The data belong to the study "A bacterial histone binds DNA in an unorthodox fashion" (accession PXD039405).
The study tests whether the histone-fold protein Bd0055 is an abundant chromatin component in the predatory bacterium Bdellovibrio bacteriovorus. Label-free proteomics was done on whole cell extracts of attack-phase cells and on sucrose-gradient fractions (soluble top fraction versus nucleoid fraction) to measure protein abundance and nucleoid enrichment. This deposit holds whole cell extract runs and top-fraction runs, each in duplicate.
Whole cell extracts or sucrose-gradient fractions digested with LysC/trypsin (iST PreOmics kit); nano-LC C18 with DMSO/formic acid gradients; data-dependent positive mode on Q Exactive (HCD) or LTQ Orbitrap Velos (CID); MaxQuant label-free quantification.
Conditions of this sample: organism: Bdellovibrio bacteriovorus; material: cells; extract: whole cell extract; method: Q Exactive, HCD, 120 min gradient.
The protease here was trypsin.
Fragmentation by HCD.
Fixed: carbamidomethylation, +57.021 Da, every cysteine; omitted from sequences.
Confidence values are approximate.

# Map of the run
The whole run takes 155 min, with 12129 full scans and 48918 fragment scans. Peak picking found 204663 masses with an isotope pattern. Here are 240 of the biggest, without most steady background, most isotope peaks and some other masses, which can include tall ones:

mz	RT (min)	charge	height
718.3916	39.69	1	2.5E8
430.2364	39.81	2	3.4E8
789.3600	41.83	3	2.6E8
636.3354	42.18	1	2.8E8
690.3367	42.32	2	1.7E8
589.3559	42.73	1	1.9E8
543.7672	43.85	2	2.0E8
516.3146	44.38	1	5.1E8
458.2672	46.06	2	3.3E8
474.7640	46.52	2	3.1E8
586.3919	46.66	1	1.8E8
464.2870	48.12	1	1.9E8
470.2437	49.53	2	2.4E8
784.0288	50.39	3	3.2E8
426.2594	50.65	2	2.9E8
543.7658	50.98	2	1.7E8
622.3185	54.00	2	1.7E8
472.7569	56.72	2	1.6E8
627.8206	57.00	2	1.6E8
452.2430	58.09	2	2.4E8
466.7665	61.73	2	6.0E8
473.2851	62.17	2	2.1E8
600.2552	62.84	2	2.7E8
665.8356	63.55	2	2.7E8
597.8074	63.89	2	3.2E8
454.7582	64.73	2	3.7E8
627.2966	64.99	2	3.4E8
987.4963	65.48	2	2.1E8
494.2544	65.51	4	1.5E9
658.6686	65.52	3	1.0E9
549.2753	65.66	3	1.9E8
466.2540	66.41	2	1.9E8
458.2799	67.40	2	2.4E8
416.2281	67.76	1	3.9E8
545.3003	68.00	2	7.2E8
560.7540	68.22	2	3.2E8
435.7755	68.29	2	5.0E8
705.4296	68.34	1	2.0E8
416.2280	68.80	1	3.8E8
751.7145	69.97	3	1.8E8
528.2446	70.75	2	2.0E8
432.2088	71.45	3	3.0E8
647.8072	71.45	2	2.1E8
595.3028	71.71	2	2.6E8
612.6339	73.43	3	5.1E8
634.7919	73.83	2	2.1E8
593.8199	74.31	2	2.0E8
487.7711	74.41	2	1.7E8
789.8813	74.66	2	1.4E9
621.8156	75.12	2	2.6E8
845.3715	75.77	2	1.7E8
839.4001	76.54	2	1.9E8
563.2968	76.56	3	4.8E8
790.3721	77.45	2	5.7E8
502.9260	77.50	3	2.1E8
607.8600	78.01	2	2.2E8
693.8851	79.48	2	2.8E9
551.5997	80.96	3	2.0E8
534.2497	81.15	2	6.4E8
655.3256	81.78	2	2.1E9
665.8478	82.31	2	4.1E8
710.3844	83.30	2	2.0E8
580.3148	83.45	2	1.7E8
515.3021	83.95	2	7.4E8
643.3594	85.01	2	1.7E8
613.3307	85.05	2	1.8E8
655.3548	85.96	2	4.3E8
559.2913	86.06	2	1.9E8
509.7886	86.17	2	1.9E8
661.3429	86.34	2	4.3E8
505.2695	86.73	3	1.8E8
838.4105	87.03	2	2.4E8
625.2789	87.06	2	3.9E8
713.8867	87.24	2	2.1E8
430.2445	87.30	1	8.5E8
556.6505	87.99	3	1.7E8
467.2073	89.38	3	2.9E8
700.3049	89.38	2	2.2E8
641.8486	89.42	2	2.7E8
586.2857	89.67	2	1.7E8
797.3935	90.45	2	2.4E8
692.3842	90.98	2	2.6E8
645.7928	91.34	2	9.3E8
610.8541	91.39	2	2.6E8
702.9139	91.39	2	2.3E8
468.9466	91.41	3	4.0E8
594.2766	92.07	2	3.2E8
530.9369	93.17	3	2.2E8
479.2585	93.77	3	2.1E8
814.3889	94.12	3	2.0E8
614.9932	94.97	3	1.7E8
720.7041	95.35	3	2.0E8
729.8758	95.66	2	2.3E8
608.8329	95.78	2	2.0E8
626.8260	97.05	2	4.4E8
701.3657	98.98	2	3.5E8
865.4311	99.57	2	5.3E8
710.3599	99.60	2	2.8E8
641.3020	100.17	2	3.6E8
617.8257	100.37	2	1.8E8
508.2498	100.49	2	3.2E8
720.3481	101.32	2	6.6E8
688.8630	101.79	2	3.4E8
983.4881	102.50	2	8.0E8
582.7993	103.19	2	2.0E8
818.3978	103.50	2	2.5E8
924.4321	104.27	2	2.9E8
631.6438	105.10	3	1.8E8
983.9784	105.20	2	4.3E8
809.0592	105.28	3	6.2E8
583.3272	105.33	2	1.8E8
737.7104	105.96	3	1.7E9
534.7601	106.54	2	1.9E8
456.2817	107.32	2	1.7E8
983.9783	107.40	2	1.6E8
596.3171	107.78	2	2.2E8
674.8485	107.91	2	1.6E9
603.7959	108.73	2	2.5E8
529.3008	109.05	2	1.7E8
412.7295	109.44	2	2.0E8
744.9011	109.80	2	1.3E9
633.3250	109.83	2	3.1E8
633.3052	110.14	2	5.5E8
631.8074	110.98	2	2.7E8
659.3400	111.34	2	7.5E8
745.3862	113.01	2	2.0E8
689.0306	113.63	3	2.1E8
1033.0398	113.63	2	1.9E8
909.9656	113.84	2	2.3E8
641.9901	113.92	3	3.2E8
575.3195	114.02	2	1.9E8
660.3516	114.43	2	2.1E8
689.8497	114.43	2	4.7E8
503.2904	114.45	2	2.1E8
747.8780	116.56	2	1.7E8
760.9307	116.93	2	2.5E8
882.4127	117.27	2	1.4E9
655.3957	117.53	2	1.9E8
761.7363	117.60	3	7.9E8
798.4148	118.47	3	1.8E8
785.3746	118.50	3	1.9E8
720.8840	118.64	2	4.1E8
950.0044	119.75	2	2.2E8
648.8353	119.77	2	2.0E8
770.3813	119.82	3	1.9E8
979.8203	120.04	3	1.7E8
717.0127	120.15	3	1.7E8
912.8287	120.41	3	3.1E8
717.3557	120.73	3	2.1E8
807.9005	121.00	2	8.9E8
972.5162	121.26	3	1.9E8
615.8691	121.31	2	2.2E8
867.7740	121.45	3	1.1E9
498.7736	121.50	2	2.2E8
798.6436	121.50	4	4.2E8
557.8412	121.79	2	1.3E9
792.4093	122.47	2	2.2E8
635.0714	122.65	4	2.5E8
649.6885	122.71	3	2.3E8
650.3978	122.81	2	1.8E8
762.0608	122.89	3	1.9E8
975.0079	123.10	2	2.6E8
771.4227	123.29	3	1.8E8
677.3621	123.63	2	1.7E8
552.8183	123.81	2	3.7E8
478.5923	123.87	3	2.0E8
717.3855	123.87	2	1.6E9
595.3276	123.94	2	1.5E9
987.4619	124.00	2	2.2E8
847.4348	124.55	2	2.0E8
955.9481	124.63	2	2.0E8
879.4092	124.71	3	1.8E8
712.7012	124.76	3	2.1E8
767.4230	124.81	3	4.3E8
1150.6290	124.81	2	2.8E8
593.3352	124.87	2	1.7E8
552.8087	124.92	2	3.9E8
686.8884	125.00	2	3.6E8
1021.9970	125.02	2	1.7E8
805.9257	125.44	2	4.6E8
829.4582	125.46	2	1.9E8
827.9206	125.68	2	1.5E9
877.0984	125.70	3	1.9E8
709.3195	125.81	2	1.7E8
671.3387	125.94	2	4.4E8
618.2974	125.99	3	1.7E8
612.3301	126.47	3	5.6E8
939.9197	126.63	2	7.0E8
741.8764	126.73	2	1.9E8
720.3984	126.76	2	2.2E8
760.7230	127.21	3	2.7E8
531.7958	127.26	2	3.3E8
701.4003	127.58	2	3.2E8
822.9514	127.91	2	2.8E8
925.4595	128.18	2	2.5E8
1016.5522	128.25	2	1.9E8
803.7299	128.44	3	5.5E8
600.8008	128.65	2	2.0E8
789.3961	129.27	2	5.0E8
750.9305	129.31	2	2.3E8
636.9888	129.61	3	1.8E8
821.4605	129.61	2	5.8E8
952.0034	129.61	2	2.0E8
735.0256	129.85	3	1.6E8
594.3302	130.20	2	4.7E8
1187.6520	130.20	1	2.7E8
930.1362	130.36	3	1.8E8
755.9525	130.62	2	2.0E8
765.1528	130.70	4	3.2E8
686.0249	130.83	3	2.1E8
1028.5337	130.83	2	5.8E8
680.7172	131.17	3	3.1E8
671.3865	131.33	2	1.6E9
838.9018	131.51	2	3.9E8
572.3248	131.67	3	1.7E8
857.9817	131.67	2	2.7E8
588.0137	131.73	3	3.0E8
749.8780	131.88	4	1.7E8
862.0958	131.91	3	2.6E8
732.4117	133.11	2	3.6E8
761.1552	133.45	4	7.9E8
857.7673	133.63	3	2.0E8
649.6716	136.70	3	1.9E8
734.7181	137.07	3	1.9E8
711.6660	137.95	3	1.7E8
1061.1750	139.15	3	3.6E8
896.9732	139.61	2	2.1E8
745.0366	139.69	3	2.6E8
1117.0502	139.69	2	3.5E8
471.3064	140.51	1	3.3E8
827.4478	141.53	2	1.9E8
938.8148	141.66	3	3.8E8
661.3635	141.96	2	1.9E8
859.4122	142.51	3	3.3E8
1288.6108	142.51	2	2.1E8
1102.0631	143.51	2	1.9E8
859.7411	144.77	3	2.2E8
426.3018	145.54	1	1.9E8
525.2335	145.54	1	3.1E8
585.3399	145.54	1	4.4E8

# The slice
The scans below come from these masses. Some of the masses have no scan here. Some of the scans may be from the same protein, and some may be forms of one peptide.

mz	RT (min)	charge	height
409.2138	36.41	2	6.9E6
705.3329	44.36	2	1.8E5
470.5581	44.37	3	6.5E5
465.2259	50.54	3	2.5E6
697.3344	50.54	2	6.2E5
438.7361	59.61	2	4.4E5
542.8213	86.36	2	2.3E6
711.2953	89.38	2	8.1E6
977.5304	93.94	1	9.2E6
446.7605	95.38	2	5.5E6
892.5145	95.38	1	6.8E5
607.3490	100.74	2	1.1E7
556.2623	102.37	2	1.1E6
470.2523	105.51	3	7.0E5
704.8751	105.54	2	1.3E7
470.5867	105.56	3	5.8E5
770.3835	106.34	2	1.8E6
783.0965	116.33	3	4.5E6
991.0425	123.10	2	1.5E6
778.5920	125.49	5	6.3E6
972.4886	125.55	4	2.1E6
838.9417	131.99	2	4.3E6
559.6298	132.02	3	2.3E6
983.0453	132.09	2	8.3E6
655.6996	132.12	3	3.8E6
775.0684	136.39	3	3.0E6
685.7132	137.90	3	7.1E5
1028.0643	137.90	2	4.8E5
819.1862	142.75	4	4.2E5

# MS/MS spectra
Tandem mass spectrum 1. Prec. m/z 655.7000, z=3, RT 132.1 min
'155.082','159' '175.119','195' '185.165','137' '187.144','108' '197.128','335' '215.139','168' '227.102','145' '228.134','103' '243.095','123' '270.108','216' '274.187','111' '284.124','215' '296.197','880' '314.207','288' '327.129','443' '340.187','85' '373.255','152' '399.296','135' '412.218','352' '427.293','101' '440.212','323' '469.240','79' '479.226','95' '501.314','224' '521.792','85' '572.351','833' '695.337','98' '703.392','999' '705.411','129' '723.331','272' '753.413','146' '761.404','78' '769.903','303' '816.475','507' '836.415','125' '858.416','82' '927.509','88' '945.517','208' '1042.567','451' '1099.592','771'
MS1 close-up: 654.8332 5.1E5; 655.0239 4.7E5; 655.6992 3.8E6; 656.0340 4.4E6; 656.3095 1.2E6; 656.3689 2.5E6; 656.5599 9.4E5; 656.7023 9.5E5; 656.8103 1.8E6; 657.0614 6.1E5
Best match: LTVIPGDGIGPEIMAQVVR, secure
Peak labels: 155.082 is int PG, 175.119 is y1, 187.144 is a2, 197.128 is b2-H2O, 215.139 is b2, 227.102 is int PE, 228.134 is int QV, 270.108 is int PGD, 274.187 is y2, 284.124 is int GPE, 296.197 is b3-H2O, 314.207 is b3, 327.129 is int PGDG, 340.187 is int PEI, 373.255 is y3, 399.296 is a4, 427.293 is b4, 440.212 is int PGDGI, 501.314 is y4, 521.792 is y9++, 572.351 is y5, 703.392 is y6, 753.413 is b8, 769.903 is y15++, 816.475 is y7, 927.509 is y8-H2O, 945.517 is y8, 1042.567 is y9, 1099.592 is y10

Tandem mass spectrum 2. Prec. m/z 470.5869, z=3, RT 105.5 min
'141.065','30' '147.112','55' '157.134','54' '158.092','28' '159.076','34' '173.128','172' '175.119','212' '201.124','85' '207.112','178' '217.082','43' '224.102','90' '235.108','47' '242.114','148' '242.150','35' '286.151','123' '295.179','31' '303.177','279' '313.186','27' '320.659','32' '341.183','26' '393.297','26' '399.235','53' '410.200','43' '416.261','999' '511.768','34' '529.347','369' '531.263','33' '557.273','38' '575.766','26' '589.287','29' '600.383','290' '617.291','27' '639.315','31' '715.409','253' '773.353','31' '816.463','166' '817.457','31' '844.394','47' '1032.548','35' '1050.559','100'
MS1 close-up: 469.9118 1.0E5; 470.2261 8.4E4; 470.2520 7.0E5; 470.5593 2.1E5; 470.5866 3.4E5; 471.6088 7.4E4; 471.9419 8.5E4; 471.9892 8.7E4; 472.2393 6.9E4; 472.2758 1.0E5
Best match: GTTVSFTDAIIQR with an M+1 precursor, secure
Peak labels: 141.065 is b2-H2O, 158.092 is y1-NH3, 159.076 is b2, 173.128 is int TV-CO, 175.119 is y1, 201.124 is int TV, 207.112 is int SF-CO, 217.082 is int TD, 235.108 is int SF, 242.114 is b3-H2O, 242.150 is int IQ, 286.151 is y2-NH3, 303.177 is y2, 341.183 is b4-H2O, 399.235 is y3-NH3, 416.261 is y3, 529.347 is y4, 600.383 is y5, 715.409 is y6, 816.463 is y7, 1032.548 is y9-H2O, 1050.559 is y9

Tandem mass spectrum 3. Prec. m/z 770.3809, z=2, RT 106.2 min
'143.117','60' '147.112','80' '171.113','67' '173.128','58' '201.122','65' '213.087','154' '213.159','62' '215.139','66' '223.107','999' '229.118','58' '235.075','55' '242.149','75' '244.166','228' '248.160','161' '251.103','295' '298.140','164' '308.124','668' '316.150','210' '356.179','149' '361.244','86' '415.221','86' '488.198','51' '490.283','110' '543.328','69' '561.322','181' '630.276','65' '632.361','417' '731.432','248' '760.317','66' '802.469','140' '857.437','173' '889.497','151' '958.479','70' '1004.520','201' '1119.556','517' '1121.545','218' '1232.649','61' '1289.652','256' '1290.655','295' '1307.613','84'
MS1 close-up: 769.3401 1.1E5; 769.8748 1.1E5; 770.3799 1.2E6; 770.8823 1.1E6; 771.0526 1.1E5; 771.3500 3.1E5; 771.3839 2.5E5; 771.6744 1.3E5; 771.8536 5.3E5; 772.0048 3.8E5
Best match: SYGLDDSAVAAEITK, secure
Peak labels: 143.117 is int GL-CO, 147.112 is y1, 171.113 is int GL, 201.122 is int LD-CO, 215.139 is int IT, 223.107 is a2, 229.118 is int LD, 242.149 is int AVA, 248.160 is y2, 251.103 is b2, 308.124 is b3, 361.244 is y3, 415.221 is int AEIT, 490.283 is y4, 561.322 is y5, 632.361 is y6, 731.432 is y7, 802.469 is y8, 889.497 is y9, 1004.520 is y10, 1119.556 is y11, 1232.649 is y12, 1289.652 is y13, 1290.655 is y13 isotope

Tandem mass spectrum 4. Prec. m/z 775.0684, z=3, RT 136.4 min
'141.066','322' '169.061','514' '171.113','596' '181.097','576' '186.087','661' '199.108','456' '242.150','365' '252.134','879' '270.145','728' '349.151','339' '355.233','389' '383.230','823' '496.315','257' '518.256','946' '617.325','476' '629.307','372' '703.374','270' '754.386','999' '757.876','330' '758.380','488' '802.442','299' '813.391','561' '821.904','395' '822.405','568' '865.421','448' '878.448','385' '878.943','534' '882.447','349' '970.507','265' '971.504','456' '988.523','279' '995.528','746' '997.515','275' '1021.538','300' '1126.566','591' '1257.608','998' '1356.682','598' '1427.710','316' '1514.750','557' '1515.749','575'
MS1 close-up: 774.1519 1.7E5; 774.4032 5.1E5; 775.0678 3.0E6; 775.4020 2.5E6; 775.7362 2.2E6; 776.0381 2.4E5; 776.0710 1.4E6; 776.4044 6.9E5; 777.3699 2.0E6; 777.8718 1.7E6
Best match: ANPTALLQSAVMMLQHVGENAK, secure
Peak labels: 169.061 is b2-NH3, 171.113 is int AV, 181.097 is int PT-H2O, 186.087 is b2, 199.108 is int PT, 242.150 is int LQ, 252.134 is int PTA-H2O, 270.145 is int PTA, 355.233 is int LLQ, 383.230 is int PTAL, 496.315 is int PTALL, 518.256 is y5, 617.325 is y6, 629.307 is y11++, 754.386 is y7, 757.876 is y14++, 758.380 is y14++ isotope, 813.391 is y15-NH3++, 821.904 is y15++, 822.405 is y15++ isotope, 865.421 is y8-NH3, 878.448 is y16++, 878.943 is y16++ isotope, 882.447 is y8, 970.507 is y18++, 995.528 is y9, 1126.566 is y10, 1257.608 is y11, 1356.682 is y12, 1427.710 is y13, 1514.750 is y14, 1515.749 is y14 isotope

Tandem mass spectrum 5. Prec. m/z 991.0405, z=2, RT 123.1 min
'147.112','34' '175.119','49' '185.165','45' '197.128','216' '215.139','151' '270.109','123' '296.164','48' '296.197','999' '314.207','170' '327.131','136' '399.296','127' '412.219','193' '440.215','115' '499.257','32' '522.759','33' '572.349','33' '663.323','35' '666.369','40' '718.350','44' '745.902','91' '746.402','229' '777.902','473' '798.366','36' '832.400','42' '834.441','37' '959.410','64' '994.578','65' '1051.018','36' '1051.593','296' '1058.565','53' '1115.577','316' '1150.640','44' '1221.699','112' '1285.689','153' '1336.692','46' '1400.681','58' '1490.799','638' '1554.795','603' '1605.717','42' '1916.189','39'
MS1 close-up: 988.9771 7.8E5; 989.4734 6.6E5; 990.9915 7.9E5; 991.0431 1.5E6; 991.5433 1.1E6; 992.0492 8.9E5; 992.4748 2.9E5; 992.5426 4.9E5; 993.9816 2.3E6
Relative to scan 1, the neutral mass is about 15.99 Da heavier. The peaks in common include that scan's b2, b3, y1 and y5. Moved by the same mass, divided by the ion's charge: scan 1's y9 to 1058.565, y10 to 1115.577, y15++ to 777.902.
Best match: LTVIPGDGIGPEIM[+15.9949]AQVVR, probable
Peak labels: 175.119 is y1, 197.128 is b2-H2O, 215.139 is b2, 270.109 is int PGD, 296.197 is b3-H2O, 314.207 is b3, 327.131 is int PGDG, 440.215 is int PGDGI, 572.349 is y5, 745.902 is y15-CH4SO++, 777.902 is y15++, 834.441 is y16++, 1051.593 is y10-CH4SO, 1058.565 is y9, 1115.577 is y10, 1221.699 is y12-CH4SO, 1285.689 is y12, 1490.799 is y15-CH4SO, 1554.795 is y15

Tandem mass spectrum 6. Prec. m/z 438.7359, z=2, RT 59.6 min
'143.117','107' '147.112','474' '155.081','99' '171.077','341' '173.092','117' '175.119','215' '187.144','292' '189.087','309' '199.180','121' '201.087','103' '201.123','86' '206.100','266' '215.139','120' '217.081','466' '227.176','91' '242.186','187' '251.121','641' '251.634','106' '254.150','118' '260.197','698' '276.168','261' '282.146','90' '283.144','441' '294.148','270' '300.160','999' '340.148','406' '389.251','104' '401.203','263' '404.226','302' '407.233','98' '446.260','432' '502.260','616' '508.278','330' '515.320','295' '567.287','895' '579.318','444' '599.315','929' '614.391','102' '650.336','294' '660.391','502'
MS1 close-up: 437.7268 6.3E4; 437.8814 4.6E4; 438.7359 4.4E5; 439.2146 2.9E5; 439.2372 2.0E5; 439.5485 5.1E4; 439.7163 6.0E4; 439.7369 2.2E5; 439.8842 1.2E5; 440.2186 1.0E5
Best match: TDTIADIK, secure
Peak labels: 147.112 is y1, 189.087 is a2, 217.081 is b2, 242.186 is y2-H2O, 260.197 is y2, 401.203 is int DTIA, 446.260 is y4, 660.391 is y6

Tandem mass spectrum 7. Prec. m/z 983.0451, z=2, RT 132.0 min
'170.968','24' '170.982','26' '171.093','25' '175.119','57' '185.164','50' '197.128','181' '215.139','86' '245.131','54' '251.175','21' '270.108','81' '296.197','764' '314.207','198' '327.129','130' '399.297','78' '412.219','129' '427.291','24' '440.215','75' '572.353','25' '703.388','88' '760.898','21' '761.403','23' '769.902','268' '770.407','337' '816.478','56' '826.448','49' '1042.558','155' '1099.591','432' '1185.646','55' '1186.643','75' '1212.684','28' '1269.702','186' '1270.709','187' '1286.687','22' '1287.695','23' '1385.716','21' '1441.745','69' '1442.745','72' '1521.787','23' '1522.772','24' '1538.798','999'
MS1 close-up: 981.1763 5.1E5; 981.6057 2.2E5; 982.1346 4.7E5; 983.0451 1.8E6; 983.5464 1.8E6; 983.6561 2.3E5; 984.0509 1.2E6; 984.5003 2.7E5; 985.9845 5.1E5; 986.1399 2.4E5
Same neutral mass as scan 1, at another charge and at about the same time. Shared peaks include scan 1's b3, b4, y1, y5, y6, y7, y10 and y15++.
Best match: LTVIPGDGIGPEIMAQVVR, secure
Peak labels: 175.119 is y1, 197.128 is b2-H2O, 215.139 is b2, 245.131 is int IM, 270.108 is int PGD, 296.197 is b3-H2O, 314.207 is b3, 327.129 is int PGDG, 399.297 is a4, 427.291 is b4, 440.215 is int PGDGI, 572.353 is y5, 703.388 is y6, 760.898 is y15-H2O++, 761.403 is y15-H2O++ isotope, 769.902 is y15++, 770.407 is y15++ isotope, 816.478 is y7, 826.448 is y16++, 1099.591 is y10, 1212.684 is y11, 1269.702 is y12, 1270.709 is y12 isotope, 1441.745 is y14, 1442.745 is y14 isotope, 1538.798 is y15

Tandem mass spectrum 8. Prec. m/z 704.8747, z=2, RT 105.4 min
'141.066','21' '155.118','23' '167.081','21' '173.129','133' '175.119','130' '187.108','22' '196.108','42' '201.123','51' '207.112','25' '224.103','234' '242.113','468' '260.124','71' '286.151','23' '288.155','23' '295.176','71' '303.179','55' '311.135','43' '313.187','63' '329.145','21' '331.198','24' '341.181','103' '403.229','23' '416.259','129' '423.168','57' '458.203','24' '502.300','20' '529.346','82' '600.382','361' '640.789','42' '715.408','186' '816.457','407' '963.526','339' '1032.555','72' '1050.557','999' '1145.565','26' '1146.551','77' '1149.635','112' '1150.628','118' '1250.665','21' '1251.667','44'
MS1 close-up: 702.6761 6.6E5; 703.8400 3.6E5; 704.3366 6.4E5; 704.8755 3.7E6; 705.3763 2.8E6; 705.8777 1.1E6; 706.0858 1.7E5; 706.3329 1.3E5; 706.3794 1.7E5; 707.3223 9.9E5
Best match: GTTVSFTDAIIQR, secure
Peak labels: 141.066 is b2-H2O, 173.129 is int TV-CO, 175.119 is y1, 187.108 is int VS, 201.123 is int TV, 242.113 is b3-H2O, 260.124 is b3, 286.151 is y2-NH3, 288.155 is int TVS, 303.179 is y2, 341.181 is b4-H2O, 416.259 is y3, 529.346 is y4, 600.382 is y5, 715.408 is y6, 816.457 is y7, 963.526 is y8, 1032.555 is y9-H2O, 1050.557 is y9, 1149.635 is y10, 1250.665 is y11

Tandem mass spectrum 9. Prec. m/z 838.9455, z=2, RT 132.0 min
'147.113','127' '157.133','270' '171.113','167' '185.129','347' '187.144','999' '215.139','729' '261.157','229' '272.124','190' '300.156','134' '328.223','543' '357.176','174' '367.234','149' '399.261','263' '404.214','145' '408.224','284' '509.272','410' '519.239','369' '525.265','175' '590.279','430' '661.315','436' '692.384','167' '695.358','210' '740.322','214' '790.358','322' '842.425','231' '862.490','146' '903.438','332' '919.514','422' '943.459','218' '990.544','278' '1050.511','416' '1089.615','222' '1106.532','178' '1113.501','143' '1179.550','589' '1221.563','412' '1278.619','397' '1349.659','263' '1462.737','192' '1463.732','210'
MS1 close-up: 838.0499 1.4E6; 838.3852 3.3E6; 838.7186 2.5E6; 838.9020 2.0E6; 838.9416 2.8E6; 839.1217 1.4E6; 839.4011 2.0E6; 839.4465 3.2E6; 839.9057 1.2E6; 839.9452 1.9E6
Best match: TILAVEFLEAADQEK, probable
Peak labels: 147.113 is y1, 171.113 is int AV, 187.144 is a2, 215.139 is b2, 272.124 is int EAA, 328.223 is b3, 399.261 is b4, 404.214 is y3, 519.239 is y4, 590.279 is y5, 661.315 is y6, 790.358 is y7, 903.438 is y8, 1050.511 is y9, 1179.550 is y10, 1278.619 is y11, 1349.659 is y12, 1462.737 is y13, 1463.732 is y13 isotope
Probable co-eluting peptide: LADGVDYTFWTFGGK, charge 2, m/z 838.90; its peaks: 185.129 is b2, 261.157 is y3, 300.156 is b3, 357.176 is b4, 408.224 is y4, 509.272 is y5, 1106.532 is y9, 1221.563 is y10

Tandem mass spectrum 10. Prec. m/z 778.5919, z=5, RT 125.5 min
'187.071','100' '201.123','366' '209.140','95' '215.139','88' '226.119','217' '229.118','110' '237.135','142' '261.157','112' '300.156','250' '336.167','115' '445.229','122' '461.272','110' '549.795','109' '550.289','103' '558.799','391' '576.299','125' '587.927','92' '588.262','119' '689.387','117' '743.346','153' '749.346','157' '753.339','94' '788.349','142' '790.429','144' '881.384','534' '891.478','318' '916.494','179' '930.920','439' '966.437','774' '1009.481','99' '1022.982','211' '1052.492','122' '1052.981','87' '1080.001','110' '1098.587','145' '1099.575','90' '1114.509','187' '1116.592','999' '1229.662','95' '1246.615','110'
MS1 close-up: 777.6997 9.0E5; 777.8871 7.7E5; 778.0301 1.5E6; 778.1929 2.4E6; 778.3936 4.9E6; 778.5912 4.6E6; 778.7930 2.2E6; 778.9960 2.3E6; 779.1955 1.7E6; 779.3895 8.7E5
Best match: HVHAPFEYEEHQAGEVALNSLGELLPQTTIDSINK with an M+2 precursor, secure
Peak labels: 187.071 is int GE, 201.123 is int SL, 209.140 is a2, 215.139 is int TI, 226.119 is int PQ, 229.118 is int EV, 237.135 is b2, 261.157 is y2, 300.156 is int EVA, 445.229 is b4, 461.272 is y4, 549.795 is y10-H2O++, 550.289 is y10-NH3++, 558.799 is y10++, 576.299 is y5, 587.927 is b15+++, 588.262 is b15+++ isotope, 689.387 is y6, 749.346 is b20+++, 788.349 is b13++, 790.429 is y7, 881.384 is b15++, 891.478 is y8, 930.920 is b16++, 966.437 is b17++, 1022.982 is b18++, 1080.001 is b19++, 1098.587 is y10-H2O, 1114.509 is b20-H2O++, 1116.592 is y10

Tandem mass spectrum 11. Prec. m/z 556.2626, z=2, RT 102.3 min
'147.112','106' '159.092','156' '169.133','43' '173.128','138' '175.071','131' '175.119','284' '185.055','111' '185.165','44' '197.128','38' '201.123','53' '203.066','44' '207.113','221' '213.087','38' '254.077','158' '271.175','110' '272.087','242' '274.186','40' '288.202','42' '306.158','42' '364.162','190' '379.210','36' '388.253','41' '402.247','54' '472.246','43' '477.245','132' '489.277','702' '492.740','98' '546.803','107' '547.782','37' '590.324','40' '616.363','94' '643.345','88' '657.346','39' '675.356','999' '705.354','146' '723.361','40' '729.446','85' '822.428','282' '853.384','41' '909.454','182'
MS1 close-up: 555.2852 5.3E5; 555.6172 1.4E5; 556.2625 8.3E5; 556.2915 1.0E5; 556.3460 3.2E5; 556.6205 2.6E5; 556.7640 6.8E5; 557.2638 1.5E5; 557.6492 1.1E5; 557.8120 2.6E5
Best match: DSSFWSQVR, secure
Peak labels: 159.092 is W immonium, 175.071 is a2, 175.119 is y1, 185.055 is b2-H2O, 203.066 is b2, 272.087 is b3-H2O, 274.186 is y2, 402.247 is y3, 472.246 is y4-NH3, 489.277 is y4, 657.346 is y5-H2O, 675.356 is y5, 822.428 is y6, 909.454 is y7

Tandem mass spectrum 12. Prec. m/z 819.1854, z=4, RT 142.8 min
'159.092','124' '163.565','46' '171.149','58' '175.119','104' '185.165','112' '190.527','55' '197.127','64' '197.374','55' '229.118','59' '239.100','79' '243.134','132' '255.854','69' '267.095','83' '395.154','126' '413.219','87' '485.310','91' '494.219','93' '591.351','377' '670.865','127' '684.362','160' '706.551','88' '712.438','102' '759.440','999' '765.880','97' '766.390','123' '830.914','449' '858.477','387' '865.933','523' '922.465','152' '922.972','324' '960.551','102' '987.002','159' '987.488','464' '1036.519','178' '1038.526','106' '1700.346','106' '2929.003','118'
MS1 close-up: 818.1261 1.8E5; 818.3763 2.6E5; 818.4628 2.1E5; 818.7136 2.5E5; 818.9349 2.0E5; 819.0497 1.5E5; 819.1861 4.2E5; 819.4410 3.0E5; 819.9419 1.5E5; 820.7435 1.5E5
Best match: KPLGNPHFDVVYYEALEVIESLPAPFLSK with an M+1 precursor, probable
Peak labels: 229.118 is int EV, 243.134 is int LE, 413.219 is int PAPF, 591.351 is y5, 684.362 is b12++, 759.440 is y7, 765.880 is b13++, 865.933 is b15++, 922.465 is b16++, 922.972 is b16++ isotope, 987.002 is b17++, 1036.519 is b18++

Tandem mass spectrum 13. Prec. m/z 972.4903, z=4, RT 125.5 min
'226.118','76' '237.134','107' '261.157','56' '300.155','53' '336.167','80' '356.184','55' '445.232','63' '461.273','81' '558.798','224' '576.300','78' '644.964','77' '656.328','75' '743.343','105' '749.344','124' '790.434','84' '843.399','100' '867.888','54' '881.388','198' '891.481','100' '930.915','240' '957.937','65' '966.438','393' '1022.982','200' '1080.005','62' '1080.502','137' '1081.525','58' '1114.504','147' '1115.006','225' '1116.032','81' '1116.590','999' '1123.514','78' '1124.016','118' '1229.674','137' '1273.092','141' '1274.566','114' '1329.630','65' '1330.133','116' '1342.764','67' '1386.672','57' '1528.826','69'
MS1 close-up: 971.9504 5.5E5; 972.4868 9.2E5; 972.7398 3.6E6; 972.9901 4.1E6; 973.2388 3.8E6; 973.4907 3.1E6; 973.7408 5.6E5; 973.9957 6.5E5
Best match: HVHAPFEYEEHQAGEVALNSLGELLPQTTIDSINK, secure
Peak labels: 226.118 is int PQ, 237.134 is b2, 261.157 is y2, 300.155 is int EVA, 356.184 is b3-H2O, 445.232 is b4, 461.273 is y4, 558.798 is y10++, 576.300 is y5, 656.328 is int PQTTID, 749.344 is b20+++, 790.434 is y7, 881.388 is b15++, 891.481 is y8, 930.915 is b16++, 966.438 is b17++, 1022.982 is b18++, 1080.005 is b19++, 1080.502 is b19++ isotope, 1114.504 is b20-H2O++, 1115.006 is b20-NH3++, 1116.590 is y10, 1123.514 is b20++, 1124.016 is b20++ isotope, 1229.674 is y11, 1273.092 is b23++, 1329.630 is b24++, 1330.133 is b24++ isotope, 1342.764 is y12, 1528.826 is y14

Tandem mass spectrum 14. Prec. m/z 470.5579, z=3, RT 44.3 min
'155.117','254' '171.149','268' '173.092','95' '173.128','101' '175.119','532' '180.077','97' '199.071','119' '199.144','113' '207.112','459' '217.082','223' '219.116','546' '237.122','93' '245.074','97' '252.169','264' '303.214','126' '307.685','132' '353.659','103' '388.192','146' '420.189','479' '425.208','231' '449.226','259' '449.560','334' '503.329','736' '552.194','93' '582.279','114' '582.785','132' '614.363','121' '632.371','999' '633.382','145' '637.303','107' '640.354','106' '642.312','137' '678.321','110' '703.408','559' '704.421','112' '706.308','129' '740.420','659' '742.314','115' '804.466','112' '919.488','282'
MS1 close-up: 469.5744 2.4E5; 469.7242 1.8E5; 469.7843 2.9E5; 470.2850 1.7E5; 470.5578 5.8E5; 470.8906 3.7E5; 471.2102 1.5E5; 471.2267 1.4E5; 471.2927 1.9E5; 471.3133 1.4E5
Best match: M[+15.9949]VDEDTAESIKR, secure
Peak labels: 173.092 is int TA, 175.119 is y1, 199.071 is int DT-H2O, 217.082 is int DT, 219.116 is a2, 245.074 is int DE, 252.169 is y4++, 303.214 is y2, 307.685 is y5-H2O++, 449.226 is precursor-CH4SO+++, 449.560 is precursor-CH4SO+++ isotope, 503.329 is y4, 582.279 is y10++, 582.785 is y10++ isotope, 614.363 is y5-H2O, 632.371 is y5, 703.408 is y6, 919.488 is y8

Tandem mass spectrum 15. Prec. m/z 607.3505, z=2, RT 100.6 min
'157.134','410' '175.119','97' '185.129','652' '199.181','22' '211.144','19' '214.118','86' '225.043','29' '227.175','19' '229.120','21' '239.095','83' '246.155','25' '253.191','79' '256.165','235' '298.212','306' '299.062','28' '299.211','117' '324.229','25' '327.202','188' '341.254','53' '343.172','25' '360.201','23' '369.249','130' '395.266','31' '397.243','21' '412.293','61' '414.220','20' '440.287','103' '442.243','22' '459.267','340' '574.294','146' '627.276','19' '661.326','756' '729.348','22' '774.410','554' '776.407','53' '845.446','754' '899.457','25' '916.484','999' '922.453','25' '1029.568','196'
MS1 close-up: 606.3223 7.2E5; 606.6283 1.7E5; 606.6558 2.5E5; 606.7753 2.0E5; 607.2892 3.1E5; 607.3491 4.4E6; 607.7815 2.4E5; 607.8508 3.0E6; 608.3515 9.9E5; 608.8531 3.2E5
Best match: ALIAALSDVNAR, secure
Peak labels: 157.134 is a2, 175.119 is y1, 185.129 is b2, 199.181 is int LI-CO, 214.118 is int VN, 227.175 is int LI, 246.155 is y2, 256.165 is int IAA, 298.212 is b3, 341.254 is a4, 343.172 is y3-NH3, 360.201 is y3, 369.249 is b4, 412.293 is a5, 414.220 is y8-H2O++, 440.287 is b5, 442.243 is y4-NH3, 459.267 is y4, 574.294 is y5, 661.326 is y6, 774.410 is y7, 845.446 is y8, 899.457 is y9-NH3, 916.484 is y9, 1029.568 is y10

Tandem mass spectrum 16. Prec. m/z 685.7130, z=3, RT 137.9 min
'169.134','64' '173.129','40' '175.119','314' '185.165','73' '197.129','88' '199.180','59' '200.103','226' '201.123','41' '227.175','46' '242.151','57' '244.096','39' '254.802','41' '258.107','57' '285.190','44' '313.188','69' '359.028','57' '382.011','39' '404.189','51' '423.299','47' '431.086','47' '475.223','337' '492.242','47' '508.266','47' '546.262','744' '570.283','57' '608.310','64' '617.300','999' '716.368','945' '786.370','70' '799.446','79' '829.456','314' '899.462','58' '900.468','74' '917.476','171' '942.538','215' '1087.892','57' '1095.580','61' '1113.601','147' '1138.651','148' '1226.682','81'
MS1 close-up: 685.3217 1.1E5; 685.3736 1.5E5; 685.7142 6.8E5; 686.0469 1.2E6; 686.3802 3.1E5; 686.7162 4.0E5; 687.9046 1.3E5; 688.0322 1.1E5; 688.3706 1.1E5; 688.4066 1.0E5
Best match: GAALQELSFPVLIVAAANDR, secure
Peak labels: 169.134 is int PV-CO, 173.129 is int LS-CO, 175.119 is y1, 197.129 is int PV, 199.180 is int LI-CO, 200.103 is b3, 201.123 is int LS, 227.175 is int LI, 242.151 is int LQ, 258.107 is int QE, 285.190 is a4, 313.188 is b4, 404.189 is y3, 423.299 is int PVLI, 475.223 is y4, 546.262 is y5, 570.283 is b6, 617.300 is y6, 716.368 is y7, 829.456 is y8, 899.462 is b9-H2O, 917.476 is b9, 942.538 is y9, 1095.580 is b11-H2O, 1113.601 is b11, 1138.651 is y11, 1226.682 is b12

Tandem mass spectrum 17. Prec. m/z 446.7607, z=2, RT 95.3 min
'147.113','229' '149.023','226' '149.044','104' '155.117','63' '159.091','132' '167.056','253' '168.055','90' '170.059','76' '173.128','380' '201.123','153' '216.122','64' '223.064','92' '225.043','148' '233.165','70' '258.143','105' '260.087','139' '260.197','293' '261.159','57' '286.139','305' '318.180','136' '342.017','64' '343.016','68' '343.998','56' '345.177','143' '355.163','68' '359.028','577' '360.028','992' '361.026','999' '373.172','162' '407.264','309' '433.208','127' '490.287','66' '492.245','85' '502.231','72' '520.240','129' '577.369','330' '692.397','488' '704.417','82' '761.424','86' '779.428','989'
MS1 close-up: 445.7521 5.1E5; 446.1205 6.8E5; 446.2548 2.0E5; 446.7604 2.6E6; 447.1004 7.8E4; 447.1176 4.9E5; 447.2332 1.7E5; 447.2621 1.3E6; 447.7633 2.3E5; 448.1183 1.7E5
Best match: LSDGLFLK, secure
Peak labels: 147.113 is y1, 173.128 is a2, 201.123 is b2, 260.087 is int SDG, 260.197 is y2, 286.139 is int DGL, 318.180 is int GLF, 345.177 is a4, 355.163 is b4-H2O, 373.172 is b4, 407.264 is y3, 433.208 is int DGLF, 577.369 is y5, 692.397 is y6, 761.424 is y7-H2O, 779.428 is y7

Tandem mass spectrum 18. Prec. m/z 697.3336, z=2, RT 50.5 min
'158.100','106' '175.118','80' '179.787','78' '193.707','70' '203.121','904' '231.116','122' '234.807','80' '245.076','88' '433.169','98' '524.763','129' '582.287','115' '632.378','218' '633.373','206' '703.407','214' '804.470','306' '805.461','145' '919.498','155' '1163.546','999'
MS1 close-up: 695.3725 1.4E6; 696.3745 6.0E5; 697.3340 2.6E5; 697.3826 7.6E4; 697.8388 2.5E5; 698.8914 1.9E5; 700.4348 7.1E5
Against scan 14, this peptide measures about 16.00 Da lighter. Shared peaks include that scan's y1, y5, y6, y8 and y10++.
Best match: MVDEDTAESIKR, secure
Peak labels: 175.118 is y1, 203.121 is a2, 231.116 is b2, 245.076 is int DE, 524.763 is y9++, 582.287 is y10++, 632.378 is y5, 703.407 is y6, 804.470 is y7, 919.498 is y8, 1163.546 is y10

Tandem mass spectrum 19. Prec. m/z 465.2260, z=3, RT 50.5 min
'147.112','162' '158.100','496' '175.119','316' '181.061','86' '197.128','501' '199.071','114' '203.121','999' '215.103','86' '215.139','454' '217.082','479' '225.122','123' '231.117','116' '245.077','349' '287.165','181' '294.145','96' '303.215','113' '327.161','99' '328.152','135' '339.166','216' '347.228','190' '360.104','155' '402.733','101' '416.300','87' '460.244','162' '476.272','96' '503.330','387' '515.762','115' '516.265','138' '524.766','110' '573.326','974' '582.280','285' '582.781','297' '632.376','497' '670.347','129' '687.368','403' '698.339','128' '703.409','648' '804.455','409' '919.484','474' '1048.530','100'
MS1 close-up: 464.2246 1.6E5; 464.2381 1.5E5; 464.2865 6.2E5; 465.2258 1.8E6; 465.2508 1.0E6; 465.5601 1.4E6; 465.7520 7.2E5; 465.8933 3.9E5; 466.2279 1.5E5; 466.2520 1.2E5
The same neutral mass as scan 18, in a different charge state and at about the same time. The peaks in common include that scan's b2, y1, y5, y6, y7, y8, y9++ and y10++.
Best match: MVDEDTAESIKR, secure
Peak labels: 175.119 is y1, 199.071 is int DT-H2O, 203.121 is a2, 215.103 is int VD, 217.082 is int DT, 231.117 is b2, 245.077 is int DE, 303.215 is y2, 360.104 is int DED, 402.733 is y7++, 416.300 is y3, 460.244 is y8++, 503.330 is y4, 515.762 is y9-H2O++, 516.265 is y9-H2O++ isotope, 524.766 is y9++, 582.280 is y10++, 582.781 is y10++ isotope, 632.376 is y5, 703.409 is y6, 804.455 is y7, 919.484 is y8, 1048.530 is y9

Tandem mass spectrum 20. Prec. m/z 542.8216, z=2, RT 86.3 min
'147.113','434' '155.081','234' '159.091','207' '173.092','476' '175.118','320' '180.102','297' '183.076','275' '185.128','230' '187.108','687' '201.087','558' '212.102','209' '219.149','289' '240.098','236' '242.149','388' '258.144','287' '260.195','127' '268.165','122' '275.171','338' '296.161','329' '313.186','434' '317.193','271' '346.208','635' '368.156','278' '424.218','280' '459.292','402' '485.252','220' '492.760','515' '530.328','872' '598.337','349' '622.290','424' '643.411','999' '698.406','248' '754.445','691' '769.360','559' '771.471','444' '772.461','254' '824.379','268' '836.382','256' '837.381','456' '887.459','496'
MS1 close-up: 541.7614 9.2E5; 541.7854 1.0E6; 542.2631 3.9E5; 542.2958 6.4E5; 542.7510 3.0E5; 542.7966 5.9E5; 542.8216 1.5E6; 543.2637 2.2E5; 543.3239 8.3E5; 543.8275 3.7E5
Best match: EALQLALAQK, secure
Peak labels: 147.113 is y1, 173.092 is a2, 183.076 is b2-H2O, 185.128 is int AL, 201.087 is b2, 242.149 is int LQ, 258.144 is y2-NH3, 275.171 is y2, 296.161 is b3-H2O, 313.186 is int ALQ, 346.208 is y3, 424.218 is b4-H2O, 459.292 is y4, 530.328 is y5, 643.411 is y6, 754.445 is y7-NH3, 771.471 is y7

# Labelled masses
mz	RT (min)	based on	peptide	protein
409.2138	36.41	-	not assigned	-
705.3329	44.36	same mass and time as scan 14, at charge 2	M[+15.9949]VDEDTAESIKR	leuB
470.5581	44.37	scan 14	M[+15.9949]VDEDTAESIKR	leuB
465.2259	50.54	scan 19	MVDEDTAESIKR	leuB
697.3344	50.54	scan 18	MVDEDTAESIKR	leuB
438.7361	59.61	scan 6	TDTIADIK	Haem-binding uptake Tiki superfamily ChaN domain-containing protein (Q6MLA7)
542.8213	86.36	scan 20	EALQLALAQK	Haem-binding uptake Tiki superfamily ChaN domain-containing protein (Q6MLA7)
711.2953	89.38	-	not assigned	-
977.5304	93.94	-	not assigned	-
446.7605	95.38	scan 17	LSDGLFLK	leuB
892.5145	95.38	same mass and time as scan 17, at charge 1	LSDGLFLK	leuB
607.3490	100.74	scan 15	ALIAALSDVNAR	leuB
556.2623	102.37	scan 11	DSSFWSQVR	Haem-binding uptake Tiki superfamily ChaN domain-containing protein (Q6MLA7)
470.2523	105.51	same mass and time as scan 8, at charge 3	GTTVSFTDAIIQR	leuB
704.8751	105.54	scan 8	GTTVSFTDAIIQR	leuB
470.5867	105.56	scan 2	GTTVSFTDAIIQR with an M+1 precursor	leuB
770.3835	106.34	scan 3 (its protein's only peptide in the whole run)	SYGLDDSAVAAEITK	Putative cyclic beta-1,2-glucan modification protein (Q6MMF9) (rests on one peptide)
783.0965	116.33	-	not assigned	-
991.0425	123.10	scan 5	LTVIPGDGIGPEIM[+15.9949]AQVVR	leuB
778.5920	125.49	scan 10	HVHAPFEYEEHQAGEVALNSLGELLPQTTIDSINK with an M+2 precursor	leuB
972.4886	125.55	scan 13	HVHAPFEYEEHQAGEVALNSLGELLPQTTIDSINK	leuB
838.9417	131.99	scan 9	TILAVEFLEAADQEK	Haem-binding uptake Tiki superfamily ChaN domain-containing protein (Q6MLA7)
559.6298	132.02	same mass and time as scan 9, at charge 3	TILAVEFLEAADQEK	Haem-binding uptake Tiki superfamily ChaN domain-containing protein (Q6MLA7)
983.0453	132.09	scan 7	LTVIPGDGIGPEIMAQVVR	leuB
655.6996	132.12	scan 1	LTVIPGDGIGPEIMAQVVR	leuB
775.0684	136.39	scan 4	ANPTALLQSAVMMLQHVGENAK	leuB
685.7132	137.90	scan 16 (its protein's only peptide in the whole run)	GAALQELSFPVLIVAAANDR	catD (rests on one peptide)
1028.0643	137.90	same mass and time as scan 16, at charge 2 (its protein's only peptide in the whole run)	GAALQELSFPVLIVAAANDR	catD (rests on one peptide)
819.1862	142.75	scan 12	KPLGNPHFDVVYYEALEVIESLPAPFLSK with an M+1 precursor	Haem-binding uptake Tiki superfamily ChaN domain-containing protein (Q6MLA7)

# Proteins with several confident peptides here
- Scans 1, 2, 4, 5, 7, 8, 10, 13, 14, 15, 17, 18 and 19: 7 peptides of 3-isopropylmalate dehydrogenase (leuB, Q6MNJ0). These scans cover residues 4-22, 26-60, 129-140, 176-183, 271-292, 299-310 and 318-330 of its 333 residues.
- Scans 6, 9, 11, 12 and 20: 5 peptides of Haem-binding uptake Tiki superfamily ChaN domain-containing protein (Bd2106, Q6MLA7). These scans cover residues 122-136, 354-362, 450-457, 471-480 and 540-568 of its 572 residues.